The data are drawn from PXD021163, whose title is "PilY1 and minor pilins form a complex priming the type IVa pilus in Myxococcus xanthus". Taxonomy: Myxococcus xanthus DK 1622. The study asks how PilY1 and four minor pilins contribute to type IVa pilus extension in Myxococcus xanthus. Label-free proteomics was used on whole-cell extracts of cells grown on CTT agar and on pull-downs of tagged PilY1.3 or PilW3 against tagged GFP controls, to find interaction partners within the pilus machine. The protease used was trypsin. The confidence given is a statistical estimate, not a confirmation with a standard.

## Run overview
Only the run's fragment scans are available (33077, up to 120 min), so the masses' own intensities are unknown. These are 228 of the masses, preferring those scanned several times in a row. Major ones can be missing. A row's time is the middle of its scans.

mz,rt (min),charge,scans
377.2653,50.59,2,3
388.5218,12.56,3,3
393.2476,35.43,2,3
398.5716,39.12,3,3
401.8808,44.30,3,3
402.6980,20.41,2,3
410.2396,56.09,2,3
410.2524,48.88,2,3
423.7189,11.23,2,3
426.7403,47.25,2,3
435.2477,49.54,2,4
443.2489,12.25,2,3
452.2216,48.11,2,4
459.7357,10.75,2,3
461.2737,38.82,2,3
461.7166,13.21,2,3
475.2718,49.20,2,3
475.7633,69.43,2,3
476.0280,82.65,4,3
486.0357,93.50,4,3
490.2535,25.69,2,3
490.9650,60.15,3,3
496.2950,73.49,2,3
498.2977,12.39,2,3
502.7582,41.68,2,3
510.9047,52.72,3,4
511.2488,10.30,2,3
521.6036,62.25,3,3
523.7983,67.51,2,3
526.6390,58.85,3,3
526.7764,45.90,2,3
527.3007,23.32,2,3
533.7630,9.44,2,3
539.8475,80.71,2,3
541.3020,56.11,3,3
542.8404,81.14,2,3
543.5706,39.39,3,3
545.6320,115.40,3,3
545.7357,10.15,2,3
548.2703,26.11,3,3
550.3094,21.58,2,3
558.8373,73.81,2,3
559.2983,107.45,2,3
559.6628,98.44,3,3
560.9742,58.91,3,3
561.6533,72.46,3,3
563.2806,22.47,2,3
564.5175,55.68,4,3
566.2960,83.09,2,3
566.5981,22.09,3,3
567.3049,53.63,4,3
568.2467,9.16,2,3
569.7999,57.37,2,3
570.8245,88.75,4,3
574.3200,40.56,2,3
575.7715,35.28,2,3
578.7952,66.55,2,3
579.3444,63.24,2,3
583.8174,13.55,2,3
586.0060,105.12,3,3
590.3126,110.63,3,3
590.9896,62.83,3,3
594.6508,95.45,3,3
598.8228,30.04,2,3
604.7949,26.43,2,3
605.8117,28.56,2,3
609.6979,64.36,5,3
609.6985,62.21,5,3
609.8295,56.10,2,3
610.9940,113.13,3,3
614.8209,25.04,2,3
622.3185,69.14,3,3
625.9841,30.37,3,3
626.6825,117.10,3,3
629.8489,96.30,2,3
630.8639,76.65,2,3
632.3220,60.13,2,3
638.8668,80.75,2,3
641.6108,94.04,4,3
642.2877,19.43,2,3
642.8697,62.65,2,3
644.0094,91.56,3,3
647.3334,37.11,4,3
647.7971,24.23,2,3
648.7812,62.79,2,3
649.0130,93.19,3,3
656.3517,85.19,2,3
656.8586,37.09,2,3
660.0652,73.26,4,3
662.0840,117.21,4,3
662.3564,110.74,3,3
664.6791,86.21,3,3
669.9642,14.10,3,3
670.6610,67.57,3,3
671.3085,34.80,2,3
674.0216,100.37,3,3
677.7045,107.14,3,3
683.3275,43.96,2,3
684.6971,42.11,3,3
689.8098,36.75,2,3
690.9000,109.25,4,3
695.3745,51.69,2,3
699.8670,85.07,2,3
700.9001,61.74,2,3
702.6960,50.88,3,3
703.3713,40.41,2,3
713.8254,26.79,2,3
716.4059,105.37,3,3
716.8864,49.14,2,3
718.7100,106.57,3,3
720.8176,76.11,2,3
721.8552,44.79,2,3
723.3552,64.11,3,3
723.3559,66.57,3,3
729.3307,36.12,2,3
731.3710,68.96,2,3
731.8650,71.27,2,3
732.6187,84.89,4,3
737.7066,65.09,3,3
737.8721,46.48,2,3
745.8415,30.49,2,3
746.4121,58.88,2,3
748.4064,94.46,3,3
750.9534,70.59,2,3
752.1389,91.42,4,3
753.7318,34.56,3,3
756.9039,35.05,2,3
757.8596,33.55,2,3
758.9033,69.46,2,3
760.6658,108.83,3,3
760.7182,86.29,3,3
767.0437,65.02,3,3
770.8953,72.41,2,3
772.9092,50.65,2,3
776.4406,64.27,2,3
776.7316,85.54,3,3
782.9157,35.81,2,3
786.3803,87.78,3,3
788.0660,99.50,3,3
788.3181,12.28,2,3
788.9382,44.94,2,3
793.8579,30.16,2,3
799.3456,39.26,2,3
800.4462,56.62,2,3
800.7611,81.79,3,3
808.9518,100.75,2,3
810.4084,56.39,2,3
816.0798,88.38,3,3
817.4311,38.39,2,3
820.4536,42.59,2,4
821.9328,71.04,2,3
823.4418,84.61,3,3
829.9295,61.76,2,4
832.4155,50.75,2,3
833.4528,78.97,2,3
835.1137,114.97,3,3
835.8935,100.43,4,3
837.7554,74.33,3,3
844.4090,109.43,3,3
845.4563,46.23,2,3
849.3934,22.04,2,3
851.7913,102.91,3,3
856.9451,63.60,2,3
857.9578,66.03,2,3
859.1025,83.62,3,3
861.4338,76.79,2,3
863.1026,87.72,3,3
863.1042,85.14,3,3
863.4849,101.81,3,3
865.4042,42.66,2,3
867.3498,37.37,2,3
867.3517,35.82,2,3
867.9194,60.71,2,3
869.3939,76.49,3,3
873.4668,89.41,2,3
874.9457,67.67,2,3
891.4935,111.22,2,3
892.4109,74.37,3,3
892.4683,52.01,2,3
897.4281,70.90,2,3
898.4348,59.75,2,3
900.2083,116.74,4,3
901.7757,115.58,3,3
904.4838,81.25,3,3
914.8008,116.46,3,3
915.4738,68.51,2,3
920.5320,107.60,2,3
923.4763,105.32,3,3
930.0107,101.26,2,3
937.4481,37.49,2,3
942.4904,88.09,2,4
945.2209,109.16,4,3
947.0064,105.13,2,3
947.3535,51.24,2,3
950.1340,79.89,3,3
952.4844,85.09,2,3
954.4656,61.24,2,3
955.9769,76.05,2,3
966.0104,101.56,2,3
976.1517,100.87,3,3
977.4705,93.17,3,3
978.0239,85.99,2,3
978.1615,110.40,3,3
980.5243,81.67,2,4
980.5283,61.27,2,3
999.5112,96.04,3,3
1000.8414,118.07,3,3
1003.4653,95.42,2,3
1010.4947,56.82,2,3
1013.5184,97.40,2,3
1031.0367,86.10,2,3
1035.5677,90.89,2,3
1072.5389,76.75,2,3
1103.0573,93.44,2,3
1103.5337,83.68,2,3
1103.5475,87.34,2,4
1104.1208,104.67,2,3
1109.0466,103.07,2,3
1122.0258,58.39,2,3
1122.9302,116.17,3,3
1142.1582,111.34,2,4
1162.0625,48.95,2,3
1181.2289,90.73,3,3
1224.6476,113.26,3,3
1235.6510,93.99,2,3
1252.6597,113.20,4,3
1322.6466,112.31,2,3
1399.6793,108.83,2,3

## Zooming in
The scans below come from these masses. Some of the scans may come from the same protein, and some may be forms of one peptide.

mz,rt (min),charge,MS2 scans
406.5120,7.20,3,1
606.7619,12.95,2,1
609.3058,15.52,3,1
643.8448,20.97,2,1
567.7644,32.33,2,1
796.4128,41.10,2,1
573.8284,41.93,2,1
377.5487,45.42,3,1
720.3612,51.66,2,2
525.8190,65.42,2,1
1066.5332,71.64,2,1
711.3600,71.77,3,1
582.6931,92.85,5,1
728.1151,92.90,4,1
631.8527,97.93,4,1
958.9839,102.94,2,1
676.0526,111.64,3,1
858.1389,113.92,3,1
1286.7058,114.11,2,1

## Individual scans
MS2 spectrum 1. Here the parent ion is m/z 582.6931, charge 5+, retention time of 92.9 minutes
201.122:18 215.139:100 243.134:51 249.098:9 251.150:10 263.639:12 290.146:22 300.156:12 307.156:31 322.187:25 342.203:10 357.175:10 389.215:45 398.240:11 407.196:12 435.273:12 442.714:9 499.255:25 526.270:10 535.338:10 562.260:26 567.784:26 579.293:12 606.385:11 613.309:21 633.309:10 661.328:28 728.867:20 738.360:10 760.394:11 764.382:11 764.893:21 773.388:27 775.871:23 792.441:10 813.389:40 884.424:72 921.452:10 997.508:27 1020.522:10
Peptide matches:
- ELVEHLMSVHAIDAVMHLAAESHVDR [75%]
- ELVEHLM(ox)AVHAIDAVMHLAAESHVDR [25%]
Protein: dTDP-glucose 4,6-dehydratase (BHS09_22785, A0AAE6KTW2), if the peptide is right
Peak identities for the first candidate: 290.146 y(2)+; 389.215 y(3)+; 526.270 y(4)+; 263.639 y(4)++; 613.309 y(5)+; 307.156 y(5)++; 813.389 y(7)+; 407.196 y(7)++; 884.424 y(8)+; 442.714 y(8)++; 997.508 y(9)+; 499.255 y(9)++; 567.784 y(10)++; 633.309 y(11)++; 775.871 y(14)++; 243.134 b(2)+; 342.203 b(3)+; 773.388 b(14)++; 921.452 b(8)-H2O+; 1020.522 b(9)-H2O+; 728.867 b(13)-H2O++; 764.382 b(14)-H2O++; 215.139 a(2)+; 579.293 precursor-NH3^5; 251.150 internal HL; 300.156 internal AID; 322.187 internal HAI

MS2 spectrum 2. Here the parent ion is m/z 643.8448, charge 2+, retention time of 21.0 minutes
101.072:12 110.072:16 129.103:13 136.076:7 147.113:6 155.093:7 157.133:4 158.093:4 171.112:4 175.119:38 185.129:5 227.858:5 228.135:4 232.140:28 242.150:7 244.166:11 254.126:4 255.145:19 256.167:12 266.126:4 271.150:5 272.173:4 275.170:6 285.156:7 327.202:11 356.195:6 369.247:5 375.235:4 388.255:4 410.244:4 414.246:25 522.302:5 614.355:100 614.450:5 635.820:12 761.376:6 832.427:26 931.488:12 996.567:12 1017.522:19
Peptide matches:
- LGNAVANTQVGSR [99%]
Protein: Transglutaminase-like superfamily domain protein (MXAN_3359, Q1D717)
Peak identities: 175.119 y(1)+; 832.427 y(8)+; 931.488 y(9)+; 171.112 b(2)+; 285.156 b(3)+; 356.195 b(4)+; 158.093 y(1)-NH3+; 242.150 internal AVA; 101.072 imm Q

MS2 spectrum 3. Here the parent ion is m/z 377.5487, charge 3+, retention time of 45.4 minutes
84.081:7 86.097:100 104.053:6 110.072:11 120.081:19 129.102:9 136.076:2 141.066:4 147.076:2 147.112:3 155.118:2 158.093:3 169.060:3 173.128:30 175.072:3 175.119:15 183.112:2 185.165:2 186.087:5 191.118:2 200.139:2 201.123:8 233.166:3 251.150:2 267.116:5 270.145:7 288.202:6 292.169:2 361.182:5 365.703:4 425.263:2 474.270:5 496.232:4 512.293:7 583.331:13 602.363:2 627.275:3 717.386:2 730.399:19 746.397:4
Peptide matches:
- ISSIFASHLR [99%]
Protein: Methyltransferase (MXAN_1599, Q1DBX2)
Peak identities: 175.119 y(1)+; 288.202 y(2)+; 425.263 y(3)+; 512.293 y(4)+; 583.331 y(5)+; 292.169 y(5)++; 730.399 y(6)+; 365.703 y(6)++; 201.123 b(2)+; 158.093 y(1)-NH3+; 183.112 b(2)-H2O+; 270.145 b(3)-H2O+; 173.128 a(2)+; 147.076 internal SS-CO; 175.072 internal SS; 251.150 internal HL; 86.097 imm L/I; 110.072 imm H; 120.081 imm F

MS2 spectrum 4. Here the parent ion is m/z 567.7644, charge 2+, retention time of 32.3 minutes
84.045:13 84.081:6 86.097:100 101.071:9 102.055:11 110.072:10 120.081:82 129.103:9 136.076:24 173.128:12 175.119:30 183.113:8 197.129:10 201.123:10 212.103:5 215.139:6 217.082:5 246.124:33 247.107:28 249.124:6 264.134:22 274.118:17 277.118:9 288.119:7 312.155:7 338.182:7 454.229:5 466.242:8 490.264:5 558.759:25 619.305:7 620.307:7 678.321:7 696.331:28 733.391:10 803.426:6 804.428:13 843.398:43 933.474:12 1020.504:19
Peptide matches:
- QYFETQYR [99%]
Protein: dTDP-glucose 4,6-dehydratase (BHS09_22785, A0AAE6KTW2)
Peak identities: 175.119 y(1)+; 338.182 y(2)+; 466.242 y(3)+; 696.331 y(5)+; 843.398 y(6)+; 678.321 y(5)-H2O+; 274.118 b(2)-H2O+; 101.071 a(1)+; 264.134 a(2)+; 558.759 precursor-H2O++; 249.124 internal FE-CO; 277.118 internal FE; 84.045 imm E-H2O; 102.055 imm E; 120.081 imm F; 136.076 imm Y

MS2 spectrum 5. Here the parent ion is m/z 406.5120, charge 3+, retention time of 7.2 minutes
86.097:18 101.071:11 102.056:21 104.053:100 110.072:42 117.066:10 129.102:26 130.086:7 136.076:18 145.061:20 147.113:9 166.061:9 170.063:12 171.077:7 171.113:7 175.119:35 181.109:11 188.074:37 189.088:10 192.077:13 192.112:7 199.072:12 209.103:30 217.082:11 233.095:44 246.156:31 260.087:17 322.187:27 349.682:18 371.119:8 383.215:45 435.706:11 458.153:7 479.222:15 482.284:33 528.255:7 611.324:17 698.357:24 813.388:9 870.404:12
Peptide matches:
- MESGDSEVHAR [99%]
Protein: Peptidylprolyl cis-trans isomerase (MXAN_0468, Q1DF35)
Peak identities: 175.119 y(1)+; 246.156 y(2)+; 383.215 y(3)+; 192.112 y(3)++; 482.284 y(4)+; 611.324 y(5)+; 698.357 y(6)+; 349.682 y(6)++; 813.388 y(7)+; 870.404 y(8)+; 435.706 y(8)++; 479.222 y(9)++; 233.095 a(2)+; 117.066 internal SG-CO; 145.061 internal SG; 181.109 internal HA-CO; 189.088 internal ES-CO; 199.072 internal ES-H2O; 209.103 internal HA; 217.082 internal ES; 260.087 internal SGD; 102.056 imm E; 104.053 imm M; 110.072 imm H

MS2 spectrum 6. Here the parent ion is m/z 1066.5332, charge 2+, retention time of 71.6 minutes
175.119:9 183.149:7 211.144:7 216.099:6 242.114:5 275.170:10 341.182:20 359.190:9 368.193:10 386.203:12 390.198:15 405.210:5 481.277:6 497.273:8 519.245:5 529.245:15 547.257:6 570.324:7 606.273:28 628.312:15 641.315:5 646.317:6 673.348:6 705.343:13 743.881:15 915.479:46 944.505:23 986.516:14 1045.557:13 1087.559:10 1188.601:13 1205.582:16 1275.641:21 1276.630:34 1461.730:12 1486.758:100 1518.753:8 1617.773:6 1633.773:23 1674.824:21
Peptide matches:
- VTGTVGMPIAC(cam)TPETVITER [90%]
Protein: Uncharacterized protein (MXAN_4641, Q1D3G6)
Peak identities: 175.119 y(1)+; 405.210 y(3)+; 944.505 y(8)+; 1045.557 y(9)+; 1205.582 y(10)+; 1276.630 y(11)+; 1486.758 y(13)+; 743.881 y(13)++; 1674.824 y(15)+; 359.190 b(4)+; 646.317 b(7)+; 341.182 b(4)-H2O+; 497.273 b(6)-H2O+; 628.312 b(7)-H2O+; 183.149 internal PI-CO; 211.144 internal PI

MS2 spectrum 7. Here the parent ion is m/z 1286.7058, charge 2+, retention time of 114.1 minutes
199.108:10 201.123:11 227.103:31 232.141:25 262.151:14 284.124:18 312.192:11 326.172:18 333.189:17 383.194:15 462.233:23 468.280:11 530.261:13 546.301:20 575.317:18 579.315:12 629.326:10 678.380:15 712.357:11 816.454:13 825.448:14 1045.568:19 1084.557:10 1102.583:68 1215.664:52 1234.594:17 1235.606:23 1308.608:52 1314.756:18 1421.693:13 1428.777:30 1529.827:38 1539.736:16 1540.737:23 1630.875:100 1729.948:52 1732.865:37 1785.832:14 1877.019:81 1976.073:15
Peptide matches:
- SILGPEVFVTTNVLGTQQLLEASR [99%]
Protein: dTDP-glucose 4,6-dehydratase (BHS09_22785, A0AAE6KTW2)
Peak identities: 262.151 y(2)+; 333.189 y(3)+; 462.233 y(4)+; 575.317 y(5)+; 816.454 y(7)+; 1045.568 y(9)+; 1102.583 y(10)+; 1215.664 y(11)+; 1314.756 y(12)+; 1428.777 y(13)+; 1529.827 y(14)+; 1630.875 y(15)+; 1729.948 y(16)+; 1877.019 y(17)+; 1976.073 y(18)+; 201.123 b(2)+; 468.280 b(5)+; 1084.557 y(10)-H2O+; 579.315 b(6)-H2O+; 678.380 b(7)-H2O+; 825.448 b(8)-H2O+; 199.108 internal PE-CO; 227.103 internal PE; 284.124 internal GPE; 326.172 internal PEV; 383.194 internal GPEV

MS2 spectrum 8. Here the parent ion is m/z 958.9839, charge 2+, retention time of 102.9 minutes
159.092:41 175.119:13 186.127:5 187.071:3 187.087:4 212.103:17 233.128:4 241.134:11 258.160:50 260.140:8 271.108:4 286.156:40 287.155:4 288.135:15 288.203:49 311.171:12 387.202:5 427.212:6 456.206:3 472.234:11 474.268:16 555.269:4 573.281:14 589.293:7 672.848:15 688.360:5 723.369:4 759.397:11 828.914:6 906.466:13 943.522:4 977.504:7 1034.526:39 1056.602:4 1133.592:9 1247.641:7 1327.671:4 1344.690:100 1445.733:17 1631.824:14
Peptide matches:
- WVWTPNVGAFAVDADLR [99%]
Protein: Uncharacterized protein (MXAN_4641, Q1D3G6)
Peak identities: 175.119 y(1)+; 288.203 y(2)+; 474.268 y(4)+; 589.293 y(5)+; 688.360 y(6)+; 759.397 y(7)+; 906.466 y(8)+; 977.504 y(9)+; 1034.526 y(10)+; 1133.592 y(11)+; 1247.641 y(12)+; 1344.690 y(13)+; 672.848 y(13)++; 1445.733 y(14)+; 723.369 y(14)++; 1631.824 y(15)+; 286.156 b(2)+; 472.234 b(3)+; 573.281 b(4)+; 1327.671 y(13)-NH3+; 555.269 b(4)-H2O+; 258.160 a(2)+; 187.071 internal DA; 212.103 internal PN; 260.140 internal WT-CO; 288.135 internal WT; 311.171 internal PNV; 387.202 internal VWT; 159.092 imm W

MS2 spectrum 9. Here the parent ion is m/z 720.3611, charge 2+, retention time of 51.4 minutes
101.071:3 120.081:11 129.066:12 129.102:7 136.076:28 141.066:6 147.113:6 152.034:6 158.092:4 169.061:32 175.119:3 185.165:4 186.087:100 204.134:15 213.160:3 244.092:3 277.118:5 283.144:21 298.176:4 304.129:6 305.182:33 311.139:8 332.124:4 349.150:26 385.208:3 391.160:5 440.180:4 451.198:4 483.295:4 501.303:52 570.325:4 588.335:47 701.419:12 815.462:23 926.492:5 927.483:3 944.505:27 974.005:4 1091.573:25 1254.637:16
Peptide matches:
- GQYFENISPVTGK [90%]
Protein: Aldehyde dehydrogenase family protein (MXAN_5040, Q1D2C8)
Peak identities: 147.113 y(1)+; 204.134 y(2)+; 305.182 y(3)+; 501.303 y(5)+; 588.335 y(6)+; 701.419 y(7)+; 815.462 y(8)+; 944.505 y(9)+; 1091.573 y(10)+; 1254.637 y(11)+; 186.087 b(2)+; 349.150 b(3)+; 129.102 y(1)-H2O+; 483.295 y(5)-H2O+; 570.325 y(6)-H2O+; 926.492 y(9)-H2O+; 927.483 y(9)-NH3+; 169.061 b(2)-NH3+; 332.124 b(3)-NH3+; 158.092 a(2)+; 244.092 internal EN; 277.118 internal FE; 283.144 internal YF-CO; 298.176 internal ISP; 311.139 internal YF; 385.208 internal SPVT; 391.160 internal FEN; 440.180 internal YFE; 101.071 imm Q; 120.081 imm F; 136.076 imm Y

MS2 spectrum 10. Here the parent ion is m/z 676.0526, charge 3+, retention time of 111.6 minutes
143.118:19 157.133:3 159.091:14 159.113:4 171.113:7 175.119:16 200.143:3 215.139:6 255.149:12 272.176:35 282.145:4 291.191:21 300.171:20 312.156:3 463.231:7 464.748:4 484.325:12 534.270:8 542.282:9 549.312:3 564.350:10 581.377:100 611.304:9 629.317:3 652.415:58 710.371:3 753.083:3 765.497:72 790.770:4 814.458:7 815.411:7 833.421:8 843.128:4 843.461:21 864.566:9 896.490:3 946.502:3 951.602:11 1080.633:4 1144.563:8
Peptide matches:
- WLYAPTTLESVIAPPLVR [99%]
Protein: Uncharacterized protein (MXAN_4641, Q1D3G6)
Peak identities: 175.119 y(1)+; 484.325 y(4)+; 581.377 y(5)+; 291.191 y(5)++; 652.415 y(6)+; 765.497 y(7)+; 864.566 y(8)+; 951.602 y(9)+; 1080.633 y(10)+; 300.171 b(2)+; 463.231 b(3)+; 534.270 b(4)+; 833.421 b(7)+; 946.502 b(8)+; 564.350 y(5)-NH3+; 815.411 b(7)-H2O+; 1144.563 b(10)-H2O+; 272.176 a(2)+; 215.139 internal TL; 542.282 internal PTTLE; 629.317 internal PTTLES; 159.091 imm W

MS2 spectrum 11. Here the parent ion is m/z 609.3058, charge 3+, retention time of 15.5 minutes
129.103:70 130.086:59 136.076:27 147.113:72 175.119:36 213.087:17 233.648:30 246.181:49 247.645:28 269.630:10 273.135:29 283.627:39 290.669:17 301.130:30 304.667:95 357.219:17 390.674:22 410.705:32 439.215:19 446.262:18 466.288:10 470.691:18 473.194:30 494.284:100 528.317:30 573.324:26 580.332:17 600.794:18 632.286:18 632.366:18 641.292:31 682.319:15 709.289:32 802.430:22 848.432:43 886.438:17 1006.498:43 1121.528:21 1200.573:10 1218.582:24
Peptide matches:
- RLSHNPDGTSESVAEVK [99%]
Protein: Uncharacterized protein (MXAN_4641, Q1D3G6)
Peak identities: 147.113 y(1)+; 246.181 y(2)+; 446.262 y(4)+; 632.366 y(6)+; 848.432 y(8)+; 1006.498 y(10)+; 1121.528 y(11)+; 1218.582 y(12)+; 357.219 b(3)+; 494.284 b(4)+; 247.645 b(4)++; 304.667 b(5)++; 410.705 b(7)++; 439.215 b(8)++; 641.292 b(12)++; 129.103 y(1)-H2O+; 130.086 y(1)-NH3+; 1200.573 y(12)-H2O+; 600.794 y(12)-H2O++; 632.286 b(12)-H2O++; 682.319 b(13)-NH3++; 466.288 a(4)+; 213.087 internal PD

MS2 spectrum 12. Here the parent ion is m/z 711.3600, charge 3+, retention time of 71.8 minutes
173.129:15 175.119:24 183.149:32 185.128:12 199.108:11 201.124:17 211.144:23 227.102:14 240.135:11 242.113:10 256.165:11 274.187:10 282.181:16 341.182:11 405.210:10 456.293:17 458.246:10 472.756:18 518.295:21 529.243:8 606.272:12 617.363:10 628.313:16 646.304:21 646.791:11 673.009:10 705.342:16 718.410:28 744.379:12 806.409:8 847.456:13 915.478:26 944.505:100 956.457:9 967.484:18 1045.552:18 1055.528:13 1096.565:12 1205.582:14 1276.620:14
The same neutral mass as scan 6, in a different charge state and at about the same time. The peaks in common include scan 6's y(1)+, y(3)+, y(8)+, y(9)+, y(10)+ and y(11)+.
Peptide matches:
- VTGTVGMPIAC(cam)TPETVITER [99%]
Protein: Uncharacterized protein (MXAN_4641, Q1D3G6)
Peak identities: 175.119 y(1)+; 405.210 y(3)+; 518.295 y(4)+; 617.363 y(5)+; 718.410 y(6)+; 847.456 y(7)+; 944.505 y(8)+; 472.756 y(8)++; 1045.552 y(9)+; 1205.582 y(10)+; 1276.620 y(11)+; 201.124 b(2)+; 240.135 b(3)-H2O+; 341.182 b(4)-H2O+; 628.313 b(7)-H2O+; 173.129 a(2)+; 183.149 internal PI-CO; 185.128 internal IA; 199.108 internal TP; 211.144 internal PI; 227.102 internal PE; 282.181 internal PIA

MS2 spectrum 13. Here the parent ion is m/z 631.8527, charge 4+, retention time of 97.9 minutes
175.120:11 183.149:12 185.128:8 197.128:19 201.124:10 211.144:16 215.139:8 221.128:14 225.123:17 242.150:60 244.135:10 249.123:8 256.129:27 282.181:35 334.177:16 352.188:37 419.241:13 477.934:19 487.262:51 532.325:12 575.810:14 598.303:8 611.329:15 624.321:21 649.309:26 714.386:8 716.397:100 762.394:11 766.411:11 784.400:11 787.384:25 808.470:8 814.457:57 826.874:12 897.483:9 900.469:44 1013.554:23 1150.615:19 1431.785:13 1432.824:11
Peptide matches:
- LQWTSPALPVPLAHILYHPGASR [99%]
Protein: Uncharacterized protein (MXAN_4641, Q1D3G6)
Peak identities: 175.120 y(1)+; 487.262 y(5)+; 244.135 y(5)++; 624.321 y(6)+; 787.384 y(7)+; 900.469 y(8)+; 1013.554 y(9)+; 1150.615 y(10)+; 575.810 y(10)++; 611.329 y(11)++; 1431.785 y(13)+; 716.397 y(13)++; 477.934 y(13)+++; 814.457 y(15)++; 242.150 b(2)+; 784.400 b(7)+; 897.483 b(8)+; 225.123 b(2)-NH3+; 598.303 b(5)-H2O+; 183.149 internal LP-CO; 185.128 internal AL; 197.128 internal PV; 211.144 internal LP; 256.129 internal SPA; 282.181 internal PAL; 419.241 internal PLAH; 532.325 internal PLAHI

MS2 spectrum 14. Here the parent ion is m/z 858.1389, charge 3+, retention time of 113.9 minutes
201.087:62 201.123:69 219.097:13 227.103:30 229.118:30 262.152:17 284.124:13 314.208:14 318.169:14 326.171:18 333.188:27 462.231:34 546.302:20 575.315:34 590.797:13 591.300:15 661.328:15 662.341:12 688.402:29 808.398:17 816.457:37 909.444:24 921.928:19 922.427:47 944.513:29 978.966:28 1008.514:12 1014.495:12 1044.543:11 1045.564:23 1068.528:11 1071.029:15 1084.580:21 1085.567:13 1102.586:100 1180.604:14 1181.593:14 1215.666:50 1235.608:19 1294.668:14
The same neutral mass as scan 7, in a different charge state and at about the same time. Shared peaks include scan 7's y(2)+, y(3)+, y(4)+, y(5)+, y(7)+, y(9)+, y(10)+ and y(11)+.
Peptide matches:
- SILGPEVFVTTNVLGTQQLLEASR [99%]
Protein: dTDP-glucose 4,6-dehydratase (BHS09_22785, A0AAE6KTW2)
Peak identities: 262.152 y(2)+; 333.188 y(3)+; 462.231 y(4)+; 575.315 y(5)+; 688.402 y(6)+; 816.457 y(7)+; 944.513 y(8)+; 1045.564 y(9)+; 1102.586 y(10)+; 1215.666 y(11)+; 201.123 b(2)+; 314.208 b(3)+; 1084.580 y(10)-H2O+; 1085.567 y(10)-NH3+; 201.087 internal EA; 227.103 internal PE; 229.118 internal EV; 284.124 internal GPE; 326.171 internal PEV

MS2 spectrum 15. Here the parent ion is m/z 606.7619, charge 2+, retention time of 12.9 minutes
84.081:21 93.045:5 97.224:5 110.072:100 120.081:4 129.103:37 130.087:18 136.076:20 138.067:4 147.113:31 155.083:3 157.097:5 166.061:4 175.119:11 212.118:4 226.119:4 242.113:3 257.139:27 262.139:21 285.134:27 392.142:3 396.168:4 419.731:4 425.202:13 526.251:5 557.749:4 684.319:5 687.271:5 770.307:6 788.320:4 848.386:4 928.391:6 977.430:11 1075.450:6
Peptide matches:
- HFEDSATYDK [99%]
Protein: ABC transporter, permease/ATP-binding protein (MXAN_6934, Q1CX25)
Peak identities: 147.113 y(1)+; 262.139 y(2)+; 425.202 y(3)+; 526.251 y(4)+; 684.319 y(6)+; 928.391 y(8)+; 1075.450 y(9)+; 285.134 b(2)+; 687.271 b(6)+; 788.320 b(7)+; 129.103 y(1)-H2O+; 130.087 y(1)-NH3+; 396.168 b(3)-H2O+; 770.307 b(7)-H2O+; 257.139 a(2)+; 392.142 internal FED; 84.081 imm K-NH3; 110.072 imm H; 120.081 imm F; 136.076 imm Y

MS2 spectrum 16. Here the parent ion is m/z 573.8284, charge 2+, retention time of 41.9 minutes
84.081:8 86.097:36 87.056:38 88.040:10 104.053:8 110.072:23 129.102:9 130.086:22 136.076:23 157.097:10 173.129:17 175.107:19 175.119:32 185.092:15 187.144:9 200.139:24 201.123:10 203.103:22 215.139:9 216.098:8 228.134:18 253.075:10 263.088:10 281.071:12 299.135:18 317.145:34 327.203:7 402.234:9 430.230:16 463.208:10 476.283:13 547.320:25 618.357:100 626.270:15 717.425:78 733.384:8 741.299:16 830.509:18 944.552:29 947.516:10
Peptide matches:
- TTNLVAASITR [99%]
Protein: Protease B (prtB, Q1D8L5)
Peak identities: 175.119 y(1)+; 476.283 y(4)+; 547.320 y(5)+; 618.357 y(6)+; 717.425 y(7)+; 830.509 y(8)+; 944.552 y(9)+; 203.103 b(2)+; 317.145 b(3)+; 430.230 b(4)+; 185.092 b(2)-H2O+; 299.135 b(3)-H2O+; 175.107 a(2)+; 402.234 a(4)+; 173.129 internal SI-CO; 187.144 internal IT-CO; 200.139 internal NL-CO; 201.123 internal SI; 215.139 internal IT; 216.098 internal TN; 228.134 internal NL; 327.203 internal NLV; 86.097 imm L/I; 87.056 imm N

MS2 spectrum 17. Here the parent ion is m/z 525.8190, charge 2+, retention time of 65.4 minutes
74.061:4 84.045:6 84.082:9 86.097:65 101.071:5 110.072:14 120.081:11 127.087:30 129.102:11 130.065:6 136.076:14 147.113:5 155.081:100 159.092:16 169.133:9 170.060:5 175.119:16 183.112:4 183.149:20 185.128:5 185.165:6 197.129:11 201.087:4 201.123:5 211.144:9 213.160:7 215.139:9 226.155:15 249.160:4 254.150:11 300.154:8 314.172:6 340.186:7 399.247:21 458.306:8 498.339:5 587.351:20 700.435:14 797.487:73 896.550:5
Peptide matches:
- GPVPLEVLAR [99%]
Protein: Methyltransferase (MXAN_1599, Q1DBX2)
Peak identities: 175.119 y(1)+; 458.306 y(4)+; 587.351 y(5)+; 700.435 y(6)+; 797.487 y(7)+; 399.247 y(7)++; 896.550 y(8)+; 155.081 b(2)+; 254.150 b(3)+; 127.087 a(2)+; 226.155 a(3)+; 169.133 internal PV-CO; 183.149 internal PL-CO; 185.128 internal LA; 185.165 internal VL-CO; 197.129 internal PV; 211.144 internal PL; 213.160 internal VL; 340.186 internal PLE; 84.045 imm E-H2O; 86.097 imm L/I

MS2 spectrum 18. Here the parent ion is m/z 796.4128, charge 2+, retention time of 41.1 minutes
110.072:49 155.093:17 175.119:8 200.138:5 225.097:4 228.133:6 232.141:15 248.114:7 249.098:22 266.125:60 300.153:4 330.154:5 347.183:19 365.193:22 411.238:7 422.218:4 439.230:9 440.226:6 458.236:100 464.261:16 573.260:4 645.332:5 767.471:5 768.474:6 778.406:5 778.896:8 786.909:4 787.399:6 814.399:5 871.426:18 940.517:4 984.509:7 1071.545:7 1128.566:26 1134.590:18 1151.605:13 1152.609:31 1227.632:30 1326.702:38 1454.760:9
Peptide matches:
- HQVVGSLGGAIDPEGR [99%]
Protein: Uncharacterized protein (MXAN_4641, Q1D3G6)
Peak identities: 175.119 y(1)+; 232.141 y(2)+; 458.236 y(4)+; 573.260 y(5)+; 814.399 y(8)+; 871.426 y(9)+; 984.509 y(10)+; 1071.545 y(11)+; 1128.566 y(12)+; 1227.632 y(13)+; 1326.702 y(14)+; 1454.760 y(15)+; 266.125 b(2)+; 365.193 b(3)+; 464.261 b(4)+; 1134.590 b(12)+; 440.226 y(4)-H2O+; 248.114 b(2)-H2O+; 249.098 b(2)-NH3+; 347.183 b(3)-H2O+; 200.138 internal QV-CO; 228.133 internal QV; 300.153 internal AID; 110.072 imm H

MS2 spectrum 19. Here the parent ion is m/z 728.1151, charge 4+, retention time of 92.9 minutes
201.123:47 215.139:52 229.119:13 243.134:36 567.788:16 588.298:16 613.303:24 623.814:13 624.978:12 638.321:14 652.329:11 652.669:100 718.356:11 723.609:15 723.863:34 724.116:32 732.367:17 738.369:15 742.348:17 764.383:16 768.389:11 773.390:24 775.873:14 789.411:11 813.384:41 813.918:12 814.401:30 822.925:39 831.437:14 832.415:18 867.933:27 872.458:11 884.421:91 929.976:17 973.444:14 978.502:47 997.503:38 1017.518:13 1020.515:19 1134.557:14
Peptide matches:
- ELVEHLMSVHAIDAVMHLAAESHVDR [65%]
- ELVEHLM(ox)AVHAIDAVMHLAAESHVDR [30%]
Protein: dTDP-glucose 4,6-dehydratase (BHS09_22785, A0AAE6KTW2), if the peptide is right
Peak identities for the first candidate: 613.303 y(5)+; 742.348 y(6)+; 813.384 y(7)+; 884.421 y(8)+; 997.503 y(9)+; 1134.557 y(10)+; 567.788 y(10)++; 718.356 y(13)++; 775.873 y(14)++; 832.415 y(15)++; 867.933 y(16)++; 243.134 b(2)+; 588.298 b(10)++; 623.814 b(11)++; 773.390 b(14)++; 822.925 b(15)++; 638.321 b(17)+++; 1020.515 b(9)-H2O+; 764.383 b(14)-H2O++; 813.918 b(15)-H2O++; 215.139 a(2)+; 723.609 precursor-H2O++++; 723.863 precursor-NH3++++; 201.123 internal VE-CO; 229.119 internal VE; 724.116 precursor-NH3++++ isotope

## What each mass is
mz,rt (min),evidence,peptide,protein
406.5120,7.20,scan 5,MESGDSEVHAR,Peptidylprolyl cis-trans isomerase (Q1DF35)
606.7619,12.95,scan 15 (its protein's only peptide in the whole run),HFEDSATYDK,"ABC transporter, permease/ATP-binding protein (Q1CX25) (rests on one peptide)"
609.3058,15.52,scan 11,RLSHNPDGTSESVAEVK,Uncharacterized protein (Q1D3G6)
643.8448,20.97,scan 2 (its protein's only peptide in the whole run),LGNAVANTQVGSR,Transglutaminase-like superfamily domain protein (Q1D717) (rests on one peptide)
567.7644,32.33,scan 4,QYFETQYR,"dTDP-glucose 4,6-dehydratase (A0AAE6KTW2)"
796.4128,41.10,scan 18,HQVVGSLGGAIDPEGR,Uncharacterized protein (Q1D3G6)
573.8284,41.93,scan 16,TTNLVAASITR,prtB
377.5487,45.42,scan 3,ISSIFASHLR,Methyltransferase (Q1DBX2)
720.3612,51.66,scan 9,GQYFENISPVTGK,Aldehyde dehydrogenase family protein (Q1D2C8)
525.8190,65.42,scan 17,GPVPLEVLAR,Methyltransferase (Q1DBX2)
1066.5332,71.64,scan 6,VTGTVGMPIAC(cam)TPETVITER,Uncharacterized protein (Q1D3G6)
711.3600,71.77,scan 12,VTGTVGMPIAC(cam)TPETVITER,Uncharacterized protein (Q1D3G6)
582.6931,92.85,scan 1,ELVEHLMSVHAIDAVMHLAAESHVDR (uncertain),"dTDP-glucose 4,6-dehydratase (A0AAE6KTW2), if the peptide is right"
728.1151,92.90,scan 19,ELVEHLMSVHAIDAVMHLAAESHVDR (uncertain),"dTDP-glucose 4,6-dehydratase (A0AAE6KTW2), if the peptide is right"
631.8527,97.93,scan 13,LQWTSPALPVPLAHILYHPGASR,Uncharacterized protein (Q1D3G6)
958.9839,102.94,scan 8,WVWTPNVGAFAVDADLR,Uncharacterized protein (Q1D3G6)
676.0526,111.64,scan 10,WLYAPTTLESVIAPPLVR,Uncharacterized protein (Q1D3G6)
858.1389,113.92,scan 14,SILGPEVFVTTNVLGTQQLLEASR,"dTDP-glucose 4,6-dehydratase (A0AAE6KTW2)"
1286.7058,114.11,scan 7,SILGPEVFVTTNVLGTQQLLEASR,"dTDP-glucose 4,6-dehydratase (A0AAE6KTW2)"

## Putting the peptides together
- Scans 3 and 17: 2 peptides of Methyltransferase (MXAN_1599, Q1DBX2). These scans cover residues 191-200 and 294-303 of its 499 residues.
- Scans 4, 7 and 14: 2 peptides of dTDP-glucose 4,6-dehydratase (BHS09_22785, A0AAE6KTW2). These scans cover residues 90-113 and 327-334 of its 341 residues. Scans 1 and 19 may belong here too.
- Scans 6, 8, 10, 11, 12, 13 and 18: 6 peptides of Uncharacterized protein (MXAN_4641, Q1D3G6). These scans cover residues 185-204, 212-228, 261-295, 390-412 and 495-510 of its 533 residues.